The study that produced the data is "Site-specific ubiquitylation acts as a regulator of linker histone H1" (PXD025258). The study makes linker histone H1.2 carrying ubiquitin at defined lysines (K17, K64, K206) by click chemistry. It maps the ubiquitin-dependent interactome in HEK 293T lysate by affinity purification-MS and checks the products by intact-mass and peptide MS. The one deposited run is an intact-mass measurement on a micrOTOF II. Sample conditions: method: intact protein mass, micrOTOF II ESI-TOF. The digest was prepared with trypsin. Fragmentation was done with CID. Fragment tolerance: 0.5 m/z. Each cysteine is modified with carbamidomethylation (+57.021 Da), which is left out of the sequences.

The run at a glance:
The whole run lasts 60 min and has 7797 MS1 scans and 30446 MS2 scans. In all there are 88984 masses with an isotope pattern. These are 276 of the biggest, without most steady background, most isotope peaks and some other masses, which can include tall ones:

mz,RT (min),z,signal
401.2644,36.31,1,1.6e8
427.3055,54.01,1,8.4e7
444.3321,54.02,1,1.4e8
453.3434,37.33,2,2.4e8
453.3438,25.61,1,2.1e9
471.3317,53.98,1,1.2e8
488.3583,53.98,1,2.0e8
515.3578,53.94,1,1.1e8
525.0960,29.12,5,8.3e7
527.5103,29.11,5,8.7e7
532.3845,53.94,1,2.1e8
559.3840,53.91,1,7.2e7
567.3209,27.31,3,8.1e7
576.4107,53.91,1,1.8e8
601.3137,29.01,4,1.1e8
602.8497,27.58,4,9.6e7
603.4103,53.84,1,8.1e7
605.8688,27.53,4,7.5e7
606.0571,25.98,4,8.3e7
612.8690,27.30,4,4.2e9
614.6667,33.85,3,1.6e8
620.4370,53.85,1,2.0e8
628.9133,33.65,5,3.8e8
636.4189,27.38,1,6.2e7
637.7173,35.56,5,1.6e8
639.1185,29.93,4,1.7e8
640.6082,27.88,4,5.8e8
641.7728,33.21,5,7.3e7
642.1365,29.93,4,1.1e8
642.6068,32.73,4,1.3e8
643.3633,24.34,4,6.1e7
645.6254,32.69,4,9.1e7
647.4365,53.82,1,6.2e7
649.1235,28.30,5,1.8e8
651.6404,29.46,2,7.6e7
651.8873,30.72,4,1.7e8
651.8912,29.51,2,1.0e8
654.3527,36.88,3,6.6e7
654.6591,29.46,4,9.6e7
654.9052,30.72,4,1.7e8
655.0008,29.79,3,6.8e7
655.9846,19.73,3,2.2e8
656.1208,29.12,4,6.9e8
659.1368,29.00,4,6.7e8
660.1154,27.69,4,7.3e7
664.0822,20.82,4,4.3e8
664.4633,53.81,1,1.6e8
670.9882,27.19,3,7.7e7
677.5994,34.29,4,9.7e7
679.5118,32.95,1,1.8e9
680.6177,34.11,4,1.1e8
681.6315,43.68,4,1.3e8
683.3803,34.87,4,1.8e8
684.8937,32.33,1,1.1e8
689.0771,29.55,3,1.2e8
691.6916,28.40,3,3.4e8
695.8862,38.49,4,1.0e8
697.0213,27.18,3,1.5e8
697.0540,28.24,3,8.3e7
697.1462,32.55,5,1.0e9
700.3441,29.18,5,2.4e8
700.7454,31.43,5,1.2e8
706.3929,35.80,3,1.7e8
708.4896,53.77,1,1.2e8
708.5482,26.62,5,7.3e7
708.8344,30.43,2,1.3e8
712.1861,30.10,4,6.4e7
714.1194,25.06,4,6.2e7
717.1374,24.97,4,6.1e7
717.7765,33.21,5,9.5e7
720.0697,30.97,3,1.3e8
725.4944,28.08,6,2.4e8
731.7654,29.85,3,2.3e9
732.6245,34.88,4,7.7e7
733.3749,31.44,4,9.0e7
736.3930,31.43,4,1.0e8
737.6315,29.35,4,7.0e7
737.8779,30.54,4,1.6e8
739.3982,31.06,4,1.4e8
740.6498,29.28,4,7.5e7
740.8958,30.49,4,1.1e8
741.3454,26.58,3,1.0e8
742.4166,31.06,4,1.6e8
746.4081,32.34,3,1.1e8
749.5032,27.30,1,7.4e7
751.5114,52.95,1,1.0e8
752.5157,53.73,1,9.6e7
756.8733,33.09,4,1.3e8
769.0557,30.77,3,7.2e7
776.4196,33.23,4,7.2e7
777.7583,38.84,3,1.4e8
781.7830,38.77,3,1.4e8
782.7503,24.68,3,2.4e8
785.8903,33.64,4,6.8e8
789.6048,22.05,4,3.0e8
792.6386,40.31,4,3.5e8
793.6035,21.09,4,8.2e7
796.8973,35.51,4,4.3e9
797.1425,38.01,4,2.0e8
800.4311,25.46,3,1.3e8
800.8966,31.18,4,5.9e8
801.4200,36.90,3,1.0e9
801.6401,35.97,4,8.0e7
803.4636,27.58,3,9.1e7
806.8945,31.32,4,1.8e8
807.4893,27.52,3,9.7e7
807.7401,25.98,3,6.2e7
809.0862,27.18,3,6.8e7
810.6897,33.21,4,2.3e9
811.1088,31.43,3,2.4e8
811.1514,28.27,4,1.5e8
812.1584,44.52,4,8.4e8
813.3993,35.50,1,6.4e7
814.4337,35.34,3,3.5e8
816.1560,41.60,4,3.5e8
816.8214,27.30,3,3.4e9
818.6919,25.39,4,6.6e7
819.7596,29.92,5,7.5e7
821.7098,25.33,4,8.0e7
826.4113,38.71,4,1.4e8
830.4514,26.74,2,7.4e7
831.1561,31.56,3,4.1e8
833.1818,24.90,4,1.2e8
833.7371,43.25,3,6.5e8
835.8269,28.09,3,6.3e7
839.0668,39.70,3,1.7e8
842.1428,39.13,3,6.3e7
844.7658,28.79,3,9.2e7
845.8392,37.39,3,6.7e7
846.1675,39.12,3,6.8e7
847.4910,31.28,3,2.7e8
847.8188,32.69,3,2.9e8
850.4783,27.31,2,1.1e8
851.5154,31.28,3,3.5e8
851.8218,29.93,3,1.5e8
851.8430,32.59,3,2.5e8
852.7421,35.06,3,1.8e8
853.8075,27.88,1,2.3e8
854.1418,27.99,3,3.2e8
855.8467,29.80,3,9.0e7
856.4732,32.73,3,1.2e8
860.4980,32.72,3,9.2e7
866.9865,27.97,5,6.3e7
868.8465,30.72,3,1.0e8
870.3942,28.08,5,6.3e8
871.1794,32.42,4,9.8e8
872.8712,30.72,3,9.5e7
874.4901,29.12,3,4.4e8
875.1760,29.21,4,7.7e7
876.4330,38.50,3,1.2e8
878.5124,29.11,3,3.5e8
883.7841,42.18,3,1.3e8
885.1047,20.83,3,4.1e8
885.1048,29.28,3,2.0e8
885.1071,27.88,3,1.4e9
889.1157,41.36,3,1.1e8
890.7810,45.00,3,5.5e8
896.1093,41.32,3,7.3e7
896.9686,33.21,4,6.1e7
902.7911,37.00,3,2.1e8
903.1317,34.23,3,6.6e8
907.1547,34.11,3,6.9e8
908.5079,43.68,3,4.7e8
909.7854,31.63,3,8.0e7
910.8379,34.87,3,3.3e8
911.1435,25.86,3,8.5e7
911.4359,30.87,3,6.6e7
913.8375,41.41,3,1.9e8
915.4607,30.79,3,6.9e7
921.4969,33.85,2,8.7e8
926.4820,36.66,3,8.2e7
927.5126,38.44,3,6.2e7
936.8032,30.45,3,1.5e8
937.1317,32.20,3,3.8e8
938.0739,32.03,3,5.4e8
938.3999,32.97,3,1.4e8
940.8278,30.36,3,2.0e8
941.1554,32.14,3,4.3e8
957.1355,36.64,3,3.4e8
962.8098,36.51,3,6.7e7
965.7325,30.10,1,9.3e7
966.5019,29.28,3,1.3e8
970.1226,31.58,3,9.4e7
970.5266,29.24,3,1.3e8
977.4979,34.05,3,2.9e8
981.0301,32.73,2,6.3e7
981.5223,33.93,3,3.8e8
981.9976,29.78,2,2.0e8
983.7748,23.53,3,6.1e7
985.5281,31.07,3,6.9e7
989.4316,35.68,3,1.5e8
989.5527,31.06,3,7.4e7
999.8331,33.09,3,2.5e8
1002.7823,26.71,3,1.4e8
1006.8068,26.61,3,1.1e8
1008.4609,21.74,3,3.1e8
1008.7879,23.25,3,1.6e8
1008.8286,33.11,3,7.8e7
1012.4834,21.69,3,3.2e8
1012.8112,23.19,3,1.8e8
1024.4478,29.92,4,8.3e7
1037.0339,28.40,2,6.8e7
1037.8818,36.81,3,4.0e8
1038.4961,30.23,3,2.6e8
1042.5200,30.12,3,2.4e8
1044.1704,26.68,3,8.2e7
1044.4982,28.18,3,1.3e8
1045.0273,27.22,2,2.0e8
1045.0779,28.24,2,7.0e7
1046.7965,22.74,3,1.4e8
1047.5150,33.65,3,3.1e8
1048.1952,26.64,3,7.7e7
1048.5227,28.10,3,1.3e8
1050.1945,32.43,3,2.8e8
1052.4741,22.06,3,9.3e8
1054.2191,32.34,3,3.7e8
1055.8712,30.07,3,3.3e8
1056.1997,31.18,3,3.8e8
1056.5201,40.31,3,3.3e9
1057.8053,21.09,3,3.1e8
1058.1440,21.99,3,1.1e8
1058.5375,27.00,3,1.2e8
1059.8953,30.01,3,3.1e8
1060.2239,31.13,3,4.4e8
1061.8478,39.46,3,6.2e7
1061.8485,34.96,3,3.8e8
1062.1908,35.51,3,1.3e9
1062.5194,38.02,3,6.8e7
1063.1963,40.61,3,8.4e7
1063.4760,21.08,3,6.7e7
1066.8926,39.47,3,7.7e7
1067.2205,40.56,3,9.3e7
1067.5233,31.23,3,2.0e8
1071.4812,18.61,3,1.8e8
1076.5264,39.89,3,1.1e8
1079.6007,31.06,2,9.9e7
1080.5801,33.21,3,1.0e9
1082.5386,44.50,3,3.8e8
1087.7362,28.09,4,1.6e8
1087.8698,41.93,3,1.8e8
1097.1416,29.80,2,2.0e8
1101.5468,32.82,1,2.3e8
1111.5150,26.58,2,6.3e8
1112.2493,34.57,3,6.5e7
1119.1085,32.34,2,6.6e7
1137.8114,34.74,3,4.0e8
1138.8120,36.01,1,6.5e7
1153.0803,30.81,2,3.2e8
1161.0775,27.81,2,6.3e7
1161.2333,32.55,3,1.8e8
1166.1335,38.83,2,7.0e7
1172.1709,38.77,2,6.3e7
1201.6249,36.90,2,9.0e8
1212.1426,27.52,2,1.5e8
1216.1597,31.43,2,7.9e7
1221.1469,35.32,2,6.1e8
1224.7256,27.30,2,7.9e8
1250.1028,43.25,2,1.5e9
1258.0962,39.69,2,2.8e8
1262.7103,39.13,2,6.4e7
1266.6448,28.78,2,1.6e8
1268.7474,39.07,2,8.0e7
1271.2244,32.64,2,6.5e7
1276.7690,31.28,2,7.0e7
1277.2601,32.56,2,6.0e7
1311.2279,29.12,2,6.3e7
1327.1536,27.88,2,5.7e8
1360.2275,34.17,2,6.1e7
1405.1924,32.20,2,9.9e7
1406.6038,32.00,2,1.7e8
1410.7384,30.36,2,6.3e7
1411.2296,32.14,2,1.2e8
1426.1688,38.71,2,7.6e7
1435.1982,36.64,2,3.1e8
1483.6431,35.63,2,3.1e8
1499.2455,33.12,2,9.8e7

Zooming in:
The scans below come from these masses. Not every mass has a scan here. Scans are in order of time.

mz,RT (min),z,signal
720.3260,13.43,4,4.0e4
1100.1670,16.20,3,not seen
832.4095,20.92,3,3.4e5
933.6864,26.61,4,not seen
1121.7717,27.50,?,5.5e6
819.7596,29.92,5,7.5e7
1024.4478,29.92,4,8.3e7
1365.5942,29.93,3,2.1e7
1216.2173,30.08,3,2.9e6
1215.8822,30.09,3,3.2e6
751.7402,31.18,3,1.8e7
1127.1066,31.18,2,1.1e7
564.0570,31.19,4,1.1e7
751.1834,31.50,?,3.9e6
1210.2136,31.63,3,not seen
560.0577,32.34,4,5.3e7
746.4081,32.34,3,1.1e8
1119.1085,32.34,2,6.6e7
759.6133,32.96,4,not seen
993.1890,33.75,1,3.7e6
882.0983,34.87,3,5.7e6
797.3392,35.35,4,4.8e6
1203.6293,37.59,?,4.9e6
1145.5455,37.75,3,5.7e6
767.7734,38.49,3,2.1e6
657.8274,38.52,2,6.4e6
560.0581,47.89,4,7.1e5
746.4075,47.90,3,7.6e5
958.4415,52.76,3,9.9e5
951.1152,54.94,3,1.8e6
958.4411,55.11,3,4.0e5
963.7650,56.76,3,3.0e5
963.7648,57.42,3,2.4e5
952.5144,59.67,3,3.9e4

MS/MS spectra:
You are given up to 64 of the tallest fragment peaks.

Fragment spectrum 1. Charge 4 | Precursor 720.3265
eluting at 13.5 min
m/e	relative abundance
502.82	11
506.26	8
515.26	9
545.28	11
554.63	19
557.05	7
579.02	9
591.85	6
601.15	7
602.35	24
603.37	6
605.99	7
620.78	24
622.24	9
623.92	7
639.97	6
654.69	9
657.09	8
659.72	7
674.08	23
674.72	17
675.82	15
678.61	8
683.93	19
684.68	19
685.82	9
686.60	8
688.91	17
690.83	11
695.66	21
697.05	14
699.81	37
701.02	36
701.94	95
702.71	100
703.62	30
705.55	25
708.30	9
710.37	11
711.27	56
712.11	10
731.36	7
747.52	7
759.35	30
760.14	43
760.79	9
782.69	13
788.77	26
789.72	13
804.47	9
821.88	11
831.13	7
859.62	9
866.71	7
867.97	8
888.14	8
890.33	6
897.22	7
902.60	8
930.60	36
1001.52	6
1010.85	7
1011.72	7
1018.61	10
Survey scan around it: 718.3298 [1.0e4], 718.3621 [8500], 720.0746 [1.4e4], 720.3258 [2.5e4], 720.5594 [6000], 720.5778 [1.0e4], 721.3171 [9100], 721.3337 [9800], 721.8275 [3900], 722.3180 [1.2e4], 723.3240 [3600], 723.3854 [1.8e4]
Assignment: no reliable match

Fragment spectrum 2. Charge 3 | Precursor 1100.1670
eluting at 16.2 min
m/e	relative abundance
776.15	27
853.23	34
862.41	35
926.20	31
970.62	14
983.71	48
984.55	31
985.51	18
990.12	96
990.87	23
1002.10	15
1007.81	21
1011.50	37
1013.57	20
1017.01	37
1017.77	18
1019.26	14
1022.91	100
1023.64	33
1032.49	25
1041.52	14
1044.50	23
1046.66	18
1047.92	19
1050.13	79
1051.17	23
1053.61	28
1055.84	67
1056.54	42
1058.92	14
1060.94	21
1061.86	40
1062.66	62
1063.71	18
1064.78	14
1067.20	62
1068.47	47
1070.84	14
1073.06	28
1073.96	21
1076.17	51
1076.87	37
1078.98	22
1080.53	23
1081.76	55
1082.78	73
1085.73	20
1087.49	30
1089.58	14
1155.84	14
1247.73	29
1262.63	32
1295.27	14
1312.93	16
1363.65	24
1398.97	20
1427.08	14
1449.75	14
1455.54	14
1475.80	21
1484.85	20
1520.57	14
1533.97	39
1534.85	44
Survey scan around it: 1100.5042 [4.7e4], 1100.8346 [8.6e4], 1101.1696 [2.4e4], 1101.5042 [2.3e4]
Assignment: LM(+15.99)EIAQQQHAQQQTAGADASANNAKDDDVVD (0.80)
Fragment matches: 1022.91 = b29^3+, 990.12 = b28^3+ or y9, 1062.66 = b20^2+ or y30^3+, 1067.20 = y21^2+, 983.71 = b18^2+, 1533.97 = b29^2+, 862.41 = b15^2+, 1262.63 = y12, 926.20 = b17^2+, 1087.49 = y10-NH3, 1247.73 = b24^2+, 1053.61 = b20-H2O^2+, 776.15 = b13^2+, 1398.97 = y27^2+, 1427.08 = b27^2+, 1019.26 = b19^2+, 1455.54 = y28^2+, 970.62 = y28^3+

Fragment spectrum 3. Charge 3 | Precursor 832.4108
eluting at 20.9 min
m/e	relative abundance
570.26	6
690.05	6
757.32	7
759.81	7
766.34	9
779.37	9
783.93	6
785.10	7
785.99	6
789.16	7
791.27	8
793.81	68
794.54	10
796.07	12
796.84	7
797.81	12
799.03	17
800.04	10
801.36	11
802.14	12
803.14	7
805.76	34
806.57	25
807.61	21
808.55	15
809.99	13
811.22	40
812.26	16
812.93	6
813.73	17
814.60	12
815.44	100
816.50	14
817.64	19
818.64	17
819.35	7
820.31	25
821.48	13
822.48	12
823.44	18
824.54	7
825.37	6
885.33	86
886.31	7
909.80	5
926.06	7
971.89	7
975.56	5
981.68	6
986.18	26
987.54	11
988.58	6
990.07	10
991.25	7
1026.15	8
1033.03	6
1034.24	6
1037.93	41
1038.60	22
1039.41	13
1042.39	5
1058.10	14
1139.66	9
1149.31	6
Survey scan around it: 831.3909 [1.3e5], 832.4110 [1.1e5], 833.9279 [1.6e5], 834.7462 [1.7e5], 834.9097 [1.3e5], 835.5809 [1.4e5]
Assignment: TPDDSFLEWHKPASVLHNM(+15.99)VR (0.90)
Fragment matches: 1037.93 = b18^2+, 799.03 = y20^3+, 796.07 = y13^2+, 1139.66 = y10, 1149.31 = y19^2+, 570.26 = y10^2+

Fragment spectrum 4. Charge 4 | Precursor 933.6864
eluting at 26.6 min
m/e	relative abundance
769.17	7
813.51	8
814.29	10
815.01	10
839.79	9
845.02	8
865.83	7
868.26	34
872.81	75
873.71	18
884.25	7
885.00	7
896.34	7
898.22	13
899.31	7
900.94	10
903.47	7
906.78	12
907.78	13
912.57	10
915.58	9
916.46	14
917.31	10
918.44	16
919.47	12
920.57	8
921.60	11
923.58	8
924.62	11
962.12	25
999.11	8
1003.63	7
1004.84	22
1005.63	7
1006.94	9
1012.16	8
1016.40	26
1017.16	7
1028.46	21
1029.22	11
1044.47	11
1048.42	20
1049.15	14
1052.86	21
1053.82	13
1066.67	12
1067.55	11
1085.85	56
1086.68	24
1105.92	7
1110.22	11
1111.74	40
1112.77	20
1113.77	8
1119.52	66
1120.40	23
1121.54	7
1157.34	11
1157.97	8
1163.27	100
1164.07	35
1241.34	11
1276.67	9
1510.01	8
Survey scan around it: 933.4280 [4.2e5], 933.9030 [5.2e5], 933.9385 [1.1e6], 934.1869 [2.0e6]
Assignment: MIMTGDAQACLVGGVEHMGHVPMSHGVDFHPGLSR selected as M+1 (0.98)
Fragment matches: 1163.27 = y33^3+ or y21^2+, 1119.52 = y32^3+ or b32^3+, 1085.85 = y31^3+, 962.12 = y27^3+, 1028.46 = y29^3+, 1048.42 = b20^2+, 1066.67 = y30^3+ or y10-H2O, 814.29 = y23^3+, 915.58 = y17^2+, 813.51 = y7, 769.17 = y14^2+

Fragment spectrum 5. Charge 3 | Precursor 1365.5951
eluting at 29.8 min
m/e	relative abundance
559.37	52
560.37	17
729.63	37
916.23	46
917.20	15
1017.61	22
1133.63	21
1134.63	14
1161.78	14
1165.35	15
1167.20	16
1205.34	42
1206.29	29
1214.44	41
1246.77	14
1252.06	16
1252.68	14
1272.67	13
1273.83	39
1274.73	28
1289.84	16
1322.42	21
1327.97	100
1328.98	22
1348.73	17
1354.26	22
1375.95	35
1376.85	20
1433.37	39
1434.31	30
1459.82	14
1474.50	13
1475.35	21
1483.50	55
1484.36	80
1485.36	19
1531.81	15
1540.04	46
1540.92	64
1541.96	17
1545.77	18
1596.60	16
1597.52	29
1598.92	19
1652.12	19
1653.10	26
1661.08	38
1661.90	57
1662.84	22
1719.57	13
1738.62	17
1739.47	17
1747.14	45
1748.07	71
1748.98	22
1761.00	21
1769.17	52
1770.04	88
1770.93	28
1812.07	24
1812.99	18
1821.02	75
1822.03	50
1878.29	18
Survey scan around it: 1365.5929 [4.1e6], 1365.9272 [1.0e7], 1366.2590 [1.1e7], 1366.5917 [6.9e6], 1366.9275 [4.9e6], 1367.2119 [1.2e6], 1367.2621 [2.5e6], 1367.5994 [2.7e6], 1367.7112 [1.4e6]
Assignment: DNLLFGDEIITNGFHSCESDEEDRASHASSSDWTPR (0.90)
Fragment matches: 1483.50 = y26^2+, 1769.17 = b32^2+, 559.37 = y4, 1540.04 = y27^2+, 916.23 = y16^2+, 1747.14 = y31^2+, 1205.34 = y21^2+, 1273.83 = y22^2+, 1433.37 = b25^2+, 1661.08 = y29^2+, 729.63 = y13^2+, 1375.95 = y24^2+, 560.37 = y4 isotope, 1596.60 = y28^2+, 1531.81 = b14-H2O, 1161.78 = y20^2+

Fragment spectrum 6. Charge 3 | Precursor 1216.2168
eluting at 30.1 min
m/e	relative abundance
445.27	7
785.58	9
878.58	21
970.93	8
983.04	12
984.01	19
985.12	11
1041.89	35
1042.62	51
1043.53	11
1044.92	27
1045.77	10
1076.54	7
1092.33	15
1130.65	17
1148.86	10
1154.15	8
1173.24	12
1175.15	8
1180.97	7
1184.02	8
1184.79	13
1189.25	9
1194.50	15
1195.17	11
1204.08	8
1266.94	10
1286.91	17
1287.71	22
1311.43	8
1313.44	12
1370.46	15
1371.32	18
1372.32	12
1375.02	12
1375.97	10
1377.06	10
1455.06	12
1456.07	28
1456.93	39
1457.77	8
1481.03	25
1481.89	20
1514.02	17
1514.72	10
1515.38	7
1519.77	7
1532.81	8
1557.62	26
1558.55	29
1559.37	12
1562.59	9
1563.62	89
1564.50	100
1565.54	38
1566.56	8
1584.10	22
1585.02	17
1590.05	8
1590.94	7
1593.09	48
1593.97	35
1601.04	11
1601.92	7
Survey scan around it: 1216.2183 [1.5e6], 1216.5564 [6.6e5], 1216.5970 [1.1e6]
Assignment: AGGAGFGTDGDDQEAINEAISVKQEVTDM(+15.99)NYPSNK selected as M+2 (0.50); alternatively AGGAGFGTDGDDQEAINEAISVKQEVTDM(+15.99)N(+0.98)YPSNK selected as M+1 (0.20); alternatively AGGAGFGTDGDDQEAIN(+0.98)EAISVKQEVTDM(+15.99)NYPSNK selected as M+1 (0.05)
Fragment matches for the leading candidate: 1564.50 = y28^2+, 1593.09 = y29^2+, 1456.07 = y26^2+, 878.58 = y15^2+, 1514.02 = y27^2+, 1092.33 = y19^2+, 1370.46 = y24^2+, 1173.24 = y33^3+, 1313.44 = y11, 1601.04 = b31^2+, 1148.86 = y20^2+, 785.58 = y13^2+, 1154.15 = y32^3+, 1184.02 = y21^2+, 970.93 = y17^2+, 1175.15 = y21-H2O^2+, 445.27 = y4

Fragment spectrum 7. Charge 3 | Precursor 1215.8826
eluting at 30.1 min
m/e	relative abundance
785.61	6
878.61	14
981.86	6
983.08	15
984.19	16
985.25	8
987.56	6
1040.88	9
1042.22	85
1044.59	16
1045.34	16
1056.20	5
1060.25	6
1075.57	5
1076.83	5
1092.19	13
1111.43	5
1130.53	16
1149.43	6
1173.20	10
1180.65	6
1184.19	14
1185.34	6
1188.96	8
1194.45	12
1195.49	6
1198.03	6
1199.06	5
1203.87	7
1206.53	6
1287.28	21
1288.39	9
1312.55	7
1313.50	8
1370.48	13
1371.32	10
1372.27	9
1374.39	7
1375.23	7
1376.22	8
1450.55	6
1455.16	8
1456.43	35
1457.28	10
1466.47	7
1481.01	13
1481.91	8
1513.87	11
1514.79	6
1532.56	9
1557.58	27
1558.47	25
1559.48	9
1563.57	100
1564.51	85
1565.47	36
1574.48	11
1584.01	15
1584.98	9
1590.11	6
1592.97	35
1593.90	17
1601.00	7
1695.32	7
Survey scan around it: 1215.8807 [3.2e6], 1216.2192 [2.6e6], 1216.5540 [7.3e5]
Assignment: AGGAGFGTDGDDQEAINEAISVKQEVTDM(+15.99)NYPSNK selected as M+1 (0.85)
Fragment matches: 1456.43 = y26^2+, 1592.97 = y29^2+, 984.19 = y8, 1130.53 = y31^3+, 878.61 = y15^2+, 1184.19 = y21^2+, 1370.48 = y24^2+, 1092.19 = y19^2+, 1513.87 = y27^2+, 1173.20 = y33^3+, 1313.50 = y11, 985.25 = y8 isotope, 1312.55 = y23^2+, 1601.00 = b31^2+, 1149.43 = b13, 785.61 = y13^2+

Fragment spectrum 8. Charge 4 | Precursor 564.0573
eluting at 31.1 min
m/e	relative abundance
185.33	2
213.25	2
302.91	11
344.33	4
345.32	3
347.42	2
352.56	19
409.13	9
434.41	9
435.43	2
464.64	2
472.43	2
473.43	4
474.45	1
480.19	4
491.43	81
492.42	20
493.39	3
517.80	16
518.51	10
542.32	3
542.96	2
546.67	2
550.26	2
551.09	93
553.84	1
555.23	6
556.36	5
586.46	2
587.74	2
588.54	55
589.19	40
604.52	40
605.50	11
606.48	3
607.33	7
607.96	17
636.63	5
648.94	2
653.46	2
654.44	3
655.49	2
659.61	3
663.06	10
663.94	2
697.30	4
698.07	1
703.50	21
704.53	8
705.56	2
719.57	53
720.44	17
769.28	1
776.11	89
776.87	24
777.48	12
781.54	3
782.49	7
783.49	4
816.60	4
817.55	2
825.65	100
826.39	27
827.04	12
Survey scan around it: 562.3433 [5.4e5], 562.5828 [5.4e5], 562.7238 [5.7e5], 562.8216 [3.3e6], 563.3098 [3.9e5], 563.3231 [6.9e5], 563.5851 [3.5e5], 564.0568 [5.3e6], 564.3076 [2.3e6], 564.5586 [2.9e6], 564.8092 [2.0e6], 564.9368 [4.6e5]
Assignment: AM(+15.99)KYDKDEVDLLIVIGSSLK (0.90)
Fragment matches: 825.65 = b14^2+, 551.09 = b14^3+, 776.11 = b13^2+, 491.43 = y5, 588.54 = b15^3+, 719.57 = b12^2+, 604.52 = y6, 703.50 = y7, 492.42 = y5 isotope, 352.56 = y7^2+, 517.80 = b13^3+, 605.50 = y6 isotope, 302.91 = y6^2+, 663.06 = b11^2+, 409.13 = y8^2+, 434.41 = y4, 704.53 = y7 isotope, 607.33 = b5-H2O, 473.43 = y5-H2O, 816.60 = y8, 586.46 = y6-H2O, 435.43 = y4 isotope, 817.55 = y8 isotope, 474.45 = y5-H2O isotope

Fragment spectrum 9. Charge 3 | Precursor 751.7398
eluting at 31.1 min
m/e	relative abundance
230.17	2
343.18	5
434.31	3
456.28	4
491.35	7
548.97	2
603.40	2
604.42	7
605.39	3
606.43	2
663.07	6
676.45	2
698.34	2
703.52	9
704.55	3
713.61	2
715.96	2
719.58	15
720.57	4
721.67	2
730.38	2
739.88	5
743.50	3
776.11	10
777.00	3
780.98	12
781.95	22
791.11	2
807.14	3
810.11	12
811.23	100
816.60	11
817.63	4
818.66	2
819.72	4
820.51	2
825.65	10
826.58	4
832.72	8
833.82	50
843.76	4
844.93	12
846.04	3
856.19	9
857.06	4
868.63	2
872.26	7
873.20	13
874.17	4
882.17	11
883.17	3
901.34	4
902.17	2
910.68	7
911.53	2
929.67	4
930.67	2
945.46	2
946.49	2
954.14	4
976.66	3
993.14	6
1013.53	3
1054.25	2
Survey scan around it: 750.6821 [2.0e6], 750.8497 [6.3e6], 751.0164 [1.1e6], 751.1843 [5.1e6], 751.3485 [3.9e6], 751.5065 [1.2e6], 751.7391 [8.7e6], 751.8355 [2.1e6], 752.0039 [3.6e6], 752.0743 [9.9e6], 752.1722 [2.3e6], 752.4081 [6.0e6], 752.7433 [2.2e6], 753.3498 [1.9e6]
The same neutral mass as scan 8, in a different charge state and at about the same time. Recurring here: that scan's b12^2+, b13^2+, b14^2+, y4, y5, y6, y7 and y8.
Assignment: AM(+15.99)KYDKDEVDLLIVIGSSLK (0.99)
Fragment matches: 719.58 = b12^2+, 816.60 = y8, 882.17 = b15^2+, 776.11 = b13^2+, 825.65 = b14^2+, 703.52 = y7, 491.35 = y5, 910.68 = b16^2+, 604.42 = y6, 663.07 = b11^2+, 929.67 = y9, 817.63 = y8 isotope, 704.55 = y7 isotope, 434.31 = y4, 605.39 = y6 isotope, 930.67 = y9 isotope

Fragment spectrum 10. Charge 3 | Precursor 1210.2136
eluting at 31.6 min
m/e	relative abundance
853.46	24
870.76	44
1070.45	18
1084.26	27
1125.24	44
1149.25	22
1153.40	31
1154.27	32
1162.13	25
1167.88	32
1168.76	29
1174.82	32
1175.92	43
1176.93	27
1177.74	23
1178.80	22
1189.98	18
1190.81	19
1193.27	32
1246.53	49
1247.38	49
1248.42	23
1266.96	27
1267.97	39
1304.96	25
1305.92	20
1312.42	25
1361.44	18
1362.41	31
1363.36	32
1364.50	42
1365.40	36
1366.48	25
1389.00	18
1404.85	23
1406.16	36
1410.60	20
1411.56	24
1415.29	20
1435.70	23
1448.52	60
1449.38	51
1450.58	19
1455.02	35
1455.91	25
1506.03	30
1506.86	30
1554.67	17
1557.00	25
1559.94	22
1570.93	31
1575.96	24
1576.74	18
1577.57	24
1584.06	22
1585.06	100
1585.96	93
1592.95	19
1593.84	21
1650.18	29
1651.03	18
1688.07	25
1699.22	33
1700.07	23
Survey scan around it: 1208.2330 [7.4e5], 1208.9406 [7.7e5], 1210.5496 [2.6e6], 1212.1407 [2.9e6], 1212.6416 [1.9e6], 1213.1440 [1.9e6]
Assignment: AGGAGFGTDGDDQEAINEAISVKQEVTDMNYPSNK (0.90)
Fragment matches: 1585.06 = y29^2+, 1448.52 = y26^2+, 1125.24 = y31^3+, 1175.92 = y21^2+, 1167.88 = y33^3+, 1362.41 = y24^2+, 1506.03 = y27^2+, 1084.26 = y19^2+, 1304.96 = y23^2+, 853.46 = y7 or b18^2+, 1149.25 = b13, 1592.95 = b31^2+, 1389.00 = b28^2+

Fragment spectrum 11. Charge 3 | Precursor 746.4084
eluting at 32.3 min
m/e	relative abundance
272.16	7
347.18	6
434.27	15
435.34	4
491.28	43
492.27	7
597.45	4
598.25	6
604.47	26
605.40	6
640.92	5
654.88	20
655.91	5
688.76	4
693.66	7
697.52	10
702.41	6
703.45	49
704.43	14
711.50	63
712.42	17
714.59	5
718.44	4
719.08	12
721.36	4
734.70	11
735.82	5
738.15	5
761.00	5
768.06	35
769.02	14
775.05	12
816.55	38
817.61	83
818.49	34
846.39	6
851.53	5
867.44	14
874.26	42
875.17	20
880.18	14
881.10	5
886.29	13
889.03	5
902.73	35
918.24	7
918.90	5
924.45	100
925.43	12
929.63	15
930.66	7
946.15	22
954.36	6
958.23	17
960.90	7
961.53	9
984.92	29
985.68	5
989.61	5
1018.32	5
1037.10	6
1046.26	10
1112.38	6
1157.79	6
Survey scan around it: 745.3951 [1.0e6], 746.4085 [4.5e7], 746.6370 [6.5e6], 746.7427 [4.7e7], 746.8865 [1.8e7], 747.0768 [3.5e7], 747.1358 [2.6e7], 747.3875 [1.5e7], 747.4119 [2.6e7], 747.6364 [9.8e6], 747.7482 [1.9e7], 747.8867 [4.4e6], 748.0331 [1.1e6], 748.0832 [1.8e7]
Relative to scan 9, this peptide measures about 15.99 Da lighter. Recurring here: that scan's y4, y5, y6, y7, y8 and y9. Shifted by that mass, divided by the ion's charge: scan 9's b11^2+ to 654.88, b12^2+ to 711.50, b13^2+ to 768.06, b14^2+ to 817.61, b15^2+ to 874.26.
Assignment: AMKYDKDEVDLLIVIGSSLK (0.99)
Fragment matches: 817.61 = b14^2+, 711.50 = b12^2+, 703.45 = y7, 491.28 = y5, 874.26 = b15^2+, 816.55 = y8, 768.06 = b13^2+, 902.73 = b16^2+, 604.47 = y6, 946.15 = b17^2+, 654.88 = b11^2+, 434.27 = y4, 929.63 = y9, 704.43 = y7 isotope, 1046.26 = b19^2+, 492.27 = y5 isotope, 930.66 = y9 isotope, 693.66 = y13^2+, 1157.79 = y11, 605.40 = y6 isotope, 598.25 = b10^2+, 702.41 = b12-H2O^2+, 1037.10 = b19-H2O^2+, 347.18 = y3, 1018.32 = y18^2+, 989.61 = b18^2+, 435.34 = y4 isotope

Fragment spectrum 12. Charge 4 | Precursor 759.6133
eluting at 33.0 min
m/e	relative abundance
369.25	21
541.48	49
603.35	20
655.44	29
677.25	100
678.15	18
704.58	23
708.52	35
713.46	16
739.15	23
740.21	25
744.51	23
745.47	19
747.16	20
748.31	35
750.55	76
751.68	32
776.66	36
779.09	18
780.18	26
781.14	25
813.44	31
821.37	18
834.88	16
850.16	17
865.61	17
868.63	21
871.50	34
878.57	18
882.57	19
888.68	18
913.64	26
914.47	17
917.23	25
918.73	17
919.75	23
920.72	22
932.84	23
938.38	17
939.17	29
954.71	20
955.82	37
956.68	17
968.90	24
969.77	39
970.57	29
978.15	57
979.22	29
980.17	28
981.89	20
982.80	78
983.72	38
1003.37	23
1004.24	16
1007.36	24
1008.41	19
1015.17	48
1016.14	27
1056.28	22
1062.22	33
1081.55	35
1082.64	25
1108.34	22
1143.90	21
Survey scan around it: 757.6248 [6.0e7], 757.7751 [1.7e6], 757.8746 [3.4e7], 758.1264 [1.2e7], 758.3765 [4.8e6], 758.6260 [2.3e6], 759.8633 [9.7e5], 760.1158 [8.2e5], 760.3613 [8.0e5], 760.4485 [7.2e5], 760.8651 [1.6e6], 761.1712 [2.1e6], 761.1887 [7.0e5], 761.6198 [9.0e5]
Assignment: KTAEDYLGEPVTEAVITVPAYFNDAQR plus a calcium ion in place of two protons (+37.947 Da), site not determined (0.40)
Fragment matches: 750.55 = y6, 978.15 = b18^2+, 541.48 = y9^2+, 1015.17 = y18^2+, 708.52 = b6, 1081.55 = y9, 1062.22 = b20^2+, 751.68 = y6 isotope, 913.64 = y7, 1082.64 = y9 isotope, 917.23 = y16^2+, 919.75 = b17-H2O^2+, 1108.34 = y20^2+, 1143.90 = b21^2+, 603.35 = y5, 821.37 = b7 or b15^2+, 878.57 = b8, 914.47 = y7 isotope

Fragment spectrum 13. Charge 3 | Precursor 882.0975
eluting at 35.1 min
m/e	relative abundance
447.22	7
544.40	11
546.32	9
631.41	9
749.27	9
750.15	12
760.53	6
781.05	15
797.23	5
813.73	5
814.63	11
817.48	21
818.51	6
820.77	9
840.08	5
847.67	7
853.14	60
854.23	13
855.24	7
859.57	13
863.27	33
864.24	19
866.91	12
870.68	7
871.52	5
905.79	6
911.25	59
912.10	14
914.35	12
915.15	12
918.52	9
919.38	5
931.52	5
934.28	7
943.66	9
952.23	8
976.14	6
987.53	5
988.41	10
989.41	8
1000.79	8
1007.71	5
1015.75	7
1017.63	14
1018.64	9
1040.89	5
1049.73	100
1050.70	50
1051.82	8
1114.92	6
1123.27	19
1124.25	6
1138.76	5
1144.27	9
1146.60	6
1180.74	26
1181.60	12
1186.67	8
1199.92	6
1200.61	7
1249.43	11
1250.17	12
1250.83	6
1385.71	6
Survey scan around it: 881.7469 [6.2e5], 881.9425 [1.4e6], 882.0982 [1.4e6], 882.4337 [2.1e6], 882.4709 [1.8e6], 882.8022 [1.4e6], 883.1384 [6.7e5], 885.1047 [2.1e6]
Assignment: LAVDFPDLPDPQAM(+15.99)FDIEYFRK selected as M+1 (0.85)
Fragment matches: 1049.73 = y17^2+, 1180.74 = y19^2+ or b11, 1123.27 = y18^2+, 781.05 = y12^2+, 1249.43 = b21^2+, 546.32 = b5, 749.27 = y18^3+, 943.66 = y15^2+, 820.77 = y20^3+

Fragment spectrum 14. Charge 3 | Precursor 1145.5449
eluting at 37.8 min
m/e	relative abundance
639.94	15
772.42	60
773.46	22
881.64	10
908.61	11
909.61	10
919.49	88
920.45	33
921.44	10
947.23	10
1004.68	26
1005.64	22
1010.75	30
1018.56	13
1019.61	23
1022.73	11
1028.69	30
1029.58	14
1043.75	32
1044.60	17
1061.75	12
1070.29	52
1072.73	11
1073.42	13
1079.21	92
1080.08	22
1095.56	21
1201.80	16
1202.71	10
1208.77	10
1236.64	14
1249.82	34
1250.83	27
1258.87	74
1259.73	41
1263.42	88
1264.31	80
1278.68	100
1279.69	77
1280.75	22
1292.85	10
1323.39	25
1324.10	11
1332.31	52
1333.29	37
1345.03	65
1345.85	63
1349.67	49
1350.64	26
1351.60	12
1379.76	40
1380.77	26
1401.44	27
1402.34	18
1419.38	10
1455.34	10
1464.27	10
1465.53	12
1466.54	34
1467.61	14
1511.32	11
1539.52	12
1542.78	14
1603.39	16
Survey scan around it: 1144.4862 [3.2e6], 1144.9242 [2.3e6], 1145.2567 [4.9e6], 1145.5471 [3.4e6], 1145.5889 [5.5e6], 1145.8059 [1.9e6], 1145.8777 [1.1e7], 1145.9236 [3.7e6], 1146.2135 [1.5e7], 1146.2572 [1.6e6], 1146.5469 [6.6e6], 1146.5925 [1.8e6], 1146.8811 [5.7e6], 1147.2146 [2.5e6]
Assignment: LTAACFDRWDLPLSDMYTPYVFPSENGLR (0.90)
Fragment matches: 1278.68 = y11, 1079.21 = b18^2+, 919.49 = y8, 1279.69 = y11 isotope, 1258.87 = b21^2+, 772.42 = y7, 1332.31 = b22^2+, 1349.67 = b11, 1379.76 = y12, 1249.82 = b21-H2O^2+, 920.45 = y8 isotope, 1043.75 = y18^2+, 1028.69 = b17^2+, 1350.64 = b11 isotope, 1019.61 = b17-H2O^2+, 773.46 = y7 isotope, 639.94 = y11^2+, 1542.78 = y13, 1236.64 = b10, 1018.56 = y9, 947.23 = b16^2+, 881.64 = b15^2+

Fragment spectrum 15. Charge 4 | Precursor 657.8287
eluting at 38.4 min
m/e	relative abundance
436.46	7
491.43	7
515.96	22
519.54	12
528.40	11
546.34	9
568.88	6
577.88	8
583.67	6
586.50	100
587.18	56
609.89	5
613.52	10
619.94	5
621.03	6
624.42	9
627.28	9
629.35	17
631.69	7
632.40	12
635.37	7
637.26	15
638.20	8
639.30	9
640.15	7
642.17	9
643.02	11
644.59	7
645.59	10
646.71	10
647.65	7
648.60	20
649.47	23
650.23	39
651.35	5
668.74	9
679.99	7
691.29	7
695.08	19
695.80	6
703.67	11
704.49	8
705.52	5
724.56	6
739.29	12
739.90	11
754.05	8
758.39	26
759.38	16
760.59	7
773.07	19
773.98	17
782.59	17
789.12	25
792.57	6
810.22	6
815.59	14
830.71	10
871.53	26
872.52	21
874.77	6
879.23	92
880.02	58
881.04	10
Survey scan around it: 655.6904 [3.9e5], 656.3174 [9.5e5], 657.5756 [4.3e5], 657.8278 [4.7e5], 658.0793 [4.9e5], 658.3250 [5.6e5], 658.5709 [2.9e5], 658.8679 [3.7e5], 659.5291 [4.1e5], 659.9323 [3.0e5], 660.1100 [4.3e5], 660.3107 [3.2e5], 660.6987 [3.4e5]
Assignment: LAVDFPDLPDPQAMFDIEYFRK selected as M+1 (0.75)
Fragment matches: 586.50 = y14^3+, 879.23 = y14^2+, 758.39 = b7, 871.53 = b8, 773.07 = y12^2+, 759.38 = b7 isotope, 613.52 = y4, 830.71 = y13^2+, 546.34 = b5

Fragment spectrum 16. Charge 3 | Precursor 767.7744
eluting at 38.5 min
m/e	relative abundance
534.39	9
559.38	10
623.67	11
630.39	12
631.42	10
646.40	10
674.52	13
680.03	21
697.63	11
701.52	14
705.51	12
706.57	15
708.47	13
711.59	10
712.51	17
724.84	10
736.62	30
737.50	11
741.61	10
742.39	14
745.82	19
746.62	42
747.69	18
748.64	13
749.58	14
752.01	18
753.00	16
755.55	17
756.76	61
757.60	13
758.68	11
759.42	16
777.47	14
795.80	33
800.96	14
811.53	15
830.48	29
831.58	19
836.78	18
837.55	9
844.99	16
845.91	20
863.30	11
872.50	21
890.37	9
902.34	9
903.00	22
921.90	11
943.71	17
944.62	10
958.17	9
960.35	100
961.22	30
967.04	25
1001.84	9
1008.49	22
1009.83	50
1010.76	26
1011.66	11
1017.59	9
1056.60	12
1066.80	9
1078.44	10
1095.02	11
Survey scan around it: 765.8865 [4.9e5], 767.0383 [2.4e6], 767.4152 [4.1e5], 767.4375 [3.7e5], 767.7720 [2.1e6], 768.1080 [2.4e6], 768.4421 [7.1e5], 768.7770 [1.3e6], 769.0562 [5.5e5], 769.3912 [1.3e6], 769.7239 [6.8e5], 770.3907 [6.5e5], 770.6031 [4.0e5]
Assignment: LGLVDDVVPHSILLEAAVELAK (0.99)
Fragment matches: 960.35 = y18^2+, 1009.83 = y19^2+, 795.80 = y15^2+, 736.62 = b14^2+, 830.48 = y8, 680.03 = b13^2+, 831.58 = y8 isotope, 943.71 = y9, 712.51 = b7, 811.53 = b8, 701.52 = y7, 630.39 = y6, 1056.60 = y10, 1095.02 = y21^2+, 921.90 = b18^2+, 697.63 = y13^2+, 623.67 = b12^2+, 1078.44 = b21^2+, 944.62 = y9 isotope, 559.38 = y5

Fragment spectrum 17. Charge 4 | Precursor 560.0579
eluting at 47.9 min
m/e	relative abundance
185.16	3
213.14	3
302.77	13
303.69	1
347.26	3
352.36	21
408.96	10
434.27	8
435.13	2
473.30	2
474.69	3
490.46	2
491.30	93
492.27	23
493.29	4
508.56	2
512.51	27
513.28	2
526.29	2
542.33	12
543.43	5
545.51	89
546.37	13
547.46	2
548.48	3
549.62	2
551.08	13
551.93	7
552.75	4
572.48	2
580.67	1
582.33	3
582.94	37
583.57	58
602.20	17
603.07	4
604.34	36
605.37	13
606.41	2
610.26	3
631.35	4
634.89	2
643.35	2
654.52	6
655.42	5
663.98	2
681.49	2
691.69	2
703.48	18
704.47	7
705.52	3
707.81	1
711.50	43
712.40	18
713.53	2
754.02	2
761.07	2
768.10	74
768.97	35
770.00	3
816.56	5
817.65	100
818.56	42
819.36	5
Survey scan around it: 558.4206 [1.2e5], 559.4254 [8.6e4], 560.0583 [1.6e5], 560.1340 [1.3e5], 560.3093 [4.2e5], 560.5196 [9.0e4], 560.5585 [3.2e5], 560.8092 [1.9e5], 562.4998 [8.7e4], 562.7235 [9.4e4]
The same neutral mass as scan 11, in a different charge state, but 16 min later. Shared peaks include scan 11's b13^2+, b14^2+, y3, y4, y5, y6, y7 and y8.
Assignment: AMKYDKDEVDLLIVIGSSLK (0.90)
Fragment matches: 817.65 = b14^2+, 491.30 = y5, 545.51 = b14^3+, 768.10 = b13^2+, 711.50 = b12^2+, 604.34 = y6, 512.51 = b13^3+, 492.27 = y5 isotope, 352.36 = y7^2+, 703.48 = y7, 602.20 = b16^3+, 302.77 = y6^2+, 605.37 = y6 isotope, 408.96 = y8^2+, 434.27 = y4, 704.47 = y7 isotope, 816.56 = y8, 185.16 = b2-H2O, 347.26 = y3, 473.30 = y5-H2O, 435.13 = y4 isotope

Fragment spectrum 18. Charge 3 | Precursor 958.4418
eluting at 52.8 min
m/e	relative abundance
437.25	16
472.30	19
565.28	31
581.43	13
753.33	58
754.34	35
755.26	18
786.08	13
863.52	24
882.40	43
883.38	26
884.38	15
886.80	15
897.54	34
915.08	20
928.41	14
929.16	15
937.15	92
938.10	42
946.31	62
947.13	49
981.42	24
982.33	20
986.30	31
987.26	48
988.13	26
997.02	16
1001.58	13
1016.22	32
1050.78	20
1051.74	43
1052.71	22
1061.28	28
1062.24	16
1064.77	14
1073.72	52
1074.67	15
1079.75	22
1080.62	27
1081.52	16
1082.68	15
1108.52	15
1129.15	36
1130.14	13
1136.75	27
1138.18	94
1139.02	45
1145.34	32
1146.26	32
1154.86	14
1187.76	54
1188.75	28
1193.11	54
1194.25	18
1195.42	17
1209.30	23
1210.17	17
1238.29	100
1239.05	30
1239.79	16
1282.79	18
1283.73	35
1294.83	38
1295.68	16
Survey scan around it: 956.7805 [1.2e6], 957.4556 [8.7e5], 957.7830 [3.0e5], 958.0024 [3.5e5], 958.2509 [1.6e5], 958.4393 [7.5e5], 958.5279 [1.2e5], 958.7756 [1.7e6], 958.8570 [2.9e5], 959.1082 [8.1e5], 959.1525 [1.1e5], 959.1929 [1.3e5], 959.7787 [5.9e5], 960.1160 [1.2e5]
Assignment: unknown

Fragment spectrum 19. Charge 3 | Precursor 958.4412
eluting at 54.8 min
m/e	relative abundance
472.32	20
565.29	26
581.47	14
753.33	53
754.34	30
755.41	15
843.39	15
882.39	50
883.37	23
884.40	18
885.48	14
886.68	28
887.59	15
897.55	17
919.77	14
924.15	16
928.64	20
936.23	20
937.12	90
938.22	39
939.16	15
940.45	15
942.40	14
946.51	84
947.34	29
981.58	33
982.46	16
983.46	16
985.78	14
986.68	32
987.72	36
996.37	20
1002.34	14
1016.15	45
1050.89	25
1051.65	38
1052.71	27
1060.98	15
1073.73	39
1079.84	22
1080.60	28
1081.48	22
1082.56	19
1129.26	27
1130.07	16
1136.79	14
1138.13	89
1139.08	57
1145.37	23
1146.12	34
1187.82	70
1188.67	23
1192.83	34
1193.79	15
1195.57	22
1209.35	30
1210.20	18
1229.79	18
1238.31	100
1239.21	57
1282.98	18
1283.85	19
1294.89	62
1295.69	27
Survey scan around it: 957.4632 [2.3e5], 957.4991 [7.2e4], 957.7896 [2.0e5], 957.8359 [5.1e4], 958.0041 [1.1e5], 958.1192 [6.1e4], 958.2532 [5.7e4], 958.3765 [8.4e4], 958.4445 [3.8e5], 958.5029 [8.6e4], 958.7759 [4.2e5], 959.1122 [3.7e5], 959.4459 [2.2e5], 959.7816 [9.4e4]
Assignment: no confident match

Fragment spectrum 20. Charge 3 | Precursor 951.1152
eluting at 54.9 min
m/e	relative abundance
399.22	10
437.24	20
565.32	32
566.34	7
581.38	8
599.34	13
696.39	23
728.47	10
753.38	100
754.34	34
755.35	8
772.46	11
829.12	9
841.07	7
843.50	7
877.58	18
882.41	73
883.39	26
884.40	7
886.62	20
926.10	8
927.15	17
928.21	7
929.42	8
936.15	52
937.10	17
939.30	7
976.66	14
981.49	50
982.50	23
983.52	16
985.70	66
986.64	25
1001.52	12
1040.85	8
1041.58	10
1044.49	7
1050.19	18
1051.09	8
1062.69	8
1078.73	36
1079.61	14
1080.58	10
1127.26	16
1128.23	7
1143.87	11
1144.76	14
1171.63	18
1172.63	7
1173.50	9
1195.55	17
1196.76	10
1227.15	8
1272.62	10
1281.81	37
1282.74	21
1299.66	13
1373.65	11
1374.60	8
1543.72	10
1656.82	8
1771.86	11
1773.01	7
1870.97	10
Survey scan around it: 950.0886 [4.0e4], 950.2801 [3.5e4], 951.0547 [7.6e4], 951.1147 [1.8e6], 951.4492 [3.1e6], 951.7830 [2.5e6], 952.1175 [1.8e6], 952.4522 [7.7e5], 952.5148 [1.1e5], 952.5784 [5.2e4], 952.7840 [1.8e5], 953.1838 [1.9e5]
Assignment: EGVITVEDGTGLQDELDVVEGMQFDR (0.99)
Fragment matches: 753.38 = y6, 882.41 = y7, 985.70 = b19^2+, 936.15 = b18^2+, 981.49 = y8, 1281.81 = b24^2+, 1078.73 = b21^2+, 754.34 = y6 isotope, 565.32 = y4, 883.39 = y7 isotope, 982.50 = y8 isotope, 696.39 = y5, 437.24 = y3, 886.62 = b17^2+, 1050.19 = b20^2+, 1171.63 = b12, 877.58 = b17-H2O^2+, 1195.55 = y10, 927.15 = b18-H2O^2+, 1127.26 = y20^2+, 976.66 = y17^2+ or b19-H2O^2+, 599.34 = b6, 1299.66 = b13, 1001.52 = b10, 1771.86 = b17, 772.46 = b15^2+, 1080.58 = y9, 399.22 = b4, 728.47 = b7, 1870.97 = b18, 1272.62 = b24-H2O^2+, 1543.72 = b15, 829.12 = b16^2+, 581.38 = b6-H2O, 1062.69 = y19^2+, 1227.15 = y22^2+, 926.10 = y16^2+, 1656.82 = b16, 566.34 = y4 isotope, 843.50 = b8, 841.07 = y14^2+, 1773.01 = b17 isotope, 1172.63 = b12 isotope

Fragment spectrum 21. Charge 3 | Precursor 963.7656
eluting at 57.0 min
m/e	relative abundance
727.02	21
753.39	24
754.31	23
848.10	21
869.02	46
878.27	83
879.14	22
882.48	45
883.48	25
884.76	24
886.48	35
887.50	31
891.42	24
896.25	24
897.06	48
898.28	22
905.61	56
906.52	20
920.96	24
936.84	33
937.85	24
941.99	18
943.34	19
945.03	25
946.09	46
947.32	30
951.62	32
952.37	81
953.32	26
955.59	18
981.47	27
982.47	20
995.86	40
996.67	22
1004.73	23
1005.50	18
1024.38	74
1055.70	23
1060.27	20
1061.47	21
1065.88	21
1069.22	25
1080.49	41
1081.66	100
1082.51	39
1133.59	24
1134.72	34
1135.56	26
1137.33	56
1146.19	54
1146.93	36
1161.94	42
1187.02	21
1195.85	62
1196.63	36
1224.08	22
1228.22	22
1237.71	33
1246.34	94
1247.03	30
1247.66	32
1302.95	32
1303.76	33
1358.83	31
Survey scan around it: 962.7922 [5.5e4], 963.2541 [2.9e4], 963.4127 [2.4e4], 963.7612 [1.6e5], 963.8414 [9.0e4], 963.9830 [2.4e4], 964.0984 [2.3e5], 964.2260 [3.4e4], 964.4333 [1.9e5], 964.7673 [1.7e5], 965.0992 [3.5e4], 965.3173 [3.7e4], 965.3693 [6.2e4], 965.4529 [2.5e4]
Assignment: EGVITVEDGTGLQDELDVVEGMQFDR with a calcium ion in place of two protons (+37.947 Da) (unlocalised) (0.40)
Fragment matches: 1081.66 = y19^2+, 1246.34 = y22^2+, 1024.38 = y18^2+, 1195.85 = y21^2+ or y10, 905.61 = b17^2+, 1146.19 = y20^2+, 882.48 = y7, 1080.49 = y9, 995.86 = y17^2+ or b19-H2O^2+, 1302.95 = y23^2+, 981.47 = y8, 945.03 = y16^2+, 883.48 = y7 isotope, 1069.22 = b20^2+, 753.39 = y6, 1004.73 = b19^2+, 848.10 = b16^2+, 727.02 = b14^2+, 982.47 = y8 isotope, 1060.27 = b20-H2O^2+

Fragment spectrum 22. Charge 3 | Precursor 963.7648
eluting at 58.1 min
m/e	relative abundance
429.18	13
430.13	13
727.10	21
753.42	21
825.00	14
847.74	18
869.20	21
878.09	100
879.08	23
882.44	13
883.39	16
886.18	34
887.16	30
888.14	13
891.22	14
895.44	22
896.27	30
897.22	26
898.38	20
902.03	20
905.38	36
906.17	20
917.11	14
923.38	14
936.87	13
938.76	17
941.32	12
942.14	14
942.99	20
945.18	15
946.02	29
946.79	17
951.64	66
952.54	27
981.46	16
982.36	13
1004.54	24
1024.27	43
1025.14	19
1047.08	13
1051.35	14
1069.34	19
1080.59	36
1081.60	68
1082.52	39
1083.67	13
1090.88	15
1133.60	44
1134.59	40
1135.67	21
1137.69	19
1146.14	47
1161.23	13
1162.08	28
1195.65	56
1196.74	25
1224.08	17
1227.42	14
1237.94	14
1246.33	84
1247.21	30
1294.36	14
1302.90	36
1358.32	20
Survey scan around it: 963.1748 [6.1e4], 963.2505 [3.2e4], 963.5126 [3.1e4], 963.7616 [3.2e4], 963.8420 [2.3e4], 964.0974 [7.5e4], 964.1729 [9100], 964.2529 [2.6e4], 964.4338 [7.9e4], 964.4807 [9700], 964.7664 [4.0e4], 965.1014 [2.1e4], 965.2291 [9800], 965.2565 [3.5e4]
Assignment: EGVITVEDGTGLQDELDVVEGMQFDR and a calcium ion in place of two protons (+37.947 Da), position not fixed by the fragments (0.40)
Fragment matches: 1246.33 = y22^2+, 1081.60 = y19^2+, 1195.65 = y10 or y21^2+, 1146.14 = y20^2+, 1080.59 = y9, 1302.90 = y23^2+, 905.38 = b17^2+, 946.02 = b18-H2O^2+, 1004.54 = b19^2+, 727.10 = b14^2+, 753.42 = y6, 1358.32 = b25^2+, 1069.34 = b20^2+, 847.74 = b16^2+, 981.46 = y8, 1227.42 = b23^2+, 882.44 = y7

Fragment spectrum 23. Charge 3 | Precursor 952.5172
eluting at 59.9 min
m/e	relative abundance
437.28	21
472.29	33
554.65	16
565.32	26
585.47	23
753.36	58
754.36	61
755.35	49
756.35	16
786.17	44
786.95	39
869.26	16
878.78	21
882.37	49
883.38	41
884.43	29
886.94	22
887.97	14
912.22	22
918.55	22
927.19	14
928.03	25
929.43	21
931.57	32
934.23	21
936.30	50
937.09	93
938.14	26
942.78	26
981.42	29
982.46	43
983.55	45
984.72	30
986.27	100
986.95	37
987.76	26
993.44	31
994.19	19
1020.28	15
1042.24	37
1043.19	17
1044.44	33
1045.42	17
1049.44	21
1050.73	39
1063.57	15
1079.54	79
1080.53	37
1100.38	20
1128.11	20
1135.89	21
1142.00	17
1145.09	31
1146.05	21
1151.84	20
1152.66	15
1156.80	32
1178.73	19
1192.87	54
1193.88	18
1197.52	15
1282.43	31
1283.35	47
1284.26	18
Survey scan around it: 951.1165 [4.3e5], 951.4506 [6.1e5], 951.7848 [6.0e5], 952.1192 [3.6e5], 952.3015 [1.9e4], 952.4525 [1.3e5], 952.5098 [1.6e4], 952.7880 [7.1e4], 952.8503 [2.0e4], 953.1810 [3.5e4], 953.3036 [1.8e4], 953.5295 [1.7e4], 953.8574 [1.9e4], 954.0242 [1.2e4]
Assignment: SGSPLVIGLGMGENFIASDQLALLPVTR (0.30); alternatively ADVVN(+0.98)YSPGPVITRFELNLAPGVKAAR (0.10)
Fragment matches for the leading candidate: 1079.54 = b22^2+, 1192.87 = b24^2+, 882.37 = y8, 1283.35 = y12, 1044.44 = b21^2+, 472.29 = y4, 1135.89 = b23^2+, 1284.26 = y12 isotope

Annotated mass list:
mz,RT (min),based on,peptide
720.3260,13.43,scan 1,unknown
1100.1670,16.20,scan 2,LM(+15.99)EIAQQQHAQQQTAGADASANNAKDDDVVD (uncertain)
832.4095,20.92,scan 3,TPDDSFLEWHKPASVLHNM(+15.99)VR
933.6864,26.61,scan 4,MIMTGDAQACLVGGVEHMGHVPMSHGVDFHPGLSR selected as M+1
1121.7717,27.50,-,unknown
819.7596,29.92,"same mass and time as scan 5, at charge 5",DNLLFGDEIITNGFHSCESDEEDRASHASSSDWTPR
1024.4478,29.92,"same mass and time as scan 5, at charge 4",DNLLFGDEIITNGFHSCESDEEDRASHASSSDWTPR
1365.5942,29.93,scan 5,DNLLFGDEIITNGFHSCESDEEDRASHASSSDWTPR
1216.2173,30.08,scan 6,AGGAGFGTDGDDQEAINEAISVKQEVTDM(+15.99)NYPSNK selected as M+2 (uncertain)
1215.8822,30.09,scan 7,AGGAGFGTDGDDQEAINEAISVKQEVTDM(+15.99)NYPSNK selected as M+1
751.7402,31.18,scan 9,AM(+15.99)KYDKDEVDLLIVIGSSLK
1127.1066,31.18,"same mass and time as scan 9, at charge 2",AM(+15.99)KYDKDEVDLLIVIGSSLK
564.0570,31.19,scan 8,AM(+15.99)KYDKDEVDLLIVIGSSLK
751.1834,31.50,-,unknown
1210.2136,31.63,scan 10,AGGAGFGTDGDDQEAINEAISVKQEVTDMNYPSNK
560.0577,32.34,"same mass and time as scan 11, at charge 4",AMKYDKDEVDLLIVIGSSLK
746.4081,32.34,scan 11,AMKYDKDEVDLLIVIGSSLK
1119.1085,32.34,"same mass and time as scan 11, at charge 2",AMKYDKDEVDLLIVIGSSLK
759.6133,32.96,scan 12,KTAEDYLGEPVTEAVITVPAYFNDAQR with a calcium ion in place of two protons (+37.947 Da) (unlocalised) (only a guess)
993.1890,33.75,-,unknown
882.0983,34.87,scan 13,LAVDFPDLPDPQAM(+15.99)FDIEYFRK selected as M+1
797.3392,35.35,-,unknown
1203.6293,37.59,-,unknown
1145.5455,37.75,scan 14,LTAACFDRWDLPLSDMYTPYVFPSENGLR
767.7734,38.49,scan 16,LGLVDDVVPHSILLEAAVELAK
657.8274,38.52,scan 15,LAVDFPDLPDPQAMFDIEYFRK selected as M+1 (uncertain)
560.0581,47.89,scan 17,AMKYDKDEVDLLIVIGSSLK
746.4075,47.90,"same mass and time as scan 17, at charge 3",AMKYDKDEVDLLIVIGSSLK
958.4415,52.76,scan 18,unknown
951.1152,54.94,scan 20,EGVITVEDGTGLQDELDVVEGMQFDR
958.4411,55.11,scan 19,unknown
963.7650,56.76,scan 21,"EGVITVEDGTGLQDELDVVEGMQFDR and a calcium ion in place of two protons (+37.947 Da), position not fixed by the fragments (only a guess)"
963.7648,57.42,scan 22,EGVITVEDGTGLQDELDVVEGMQFDR with a calcium ion in place of two protons (+37.947 Da) (unlocalised) (only a guess)
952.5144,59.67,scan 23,SGSPLVIGLGMGENFIASDQLALLPVTR (only a guess)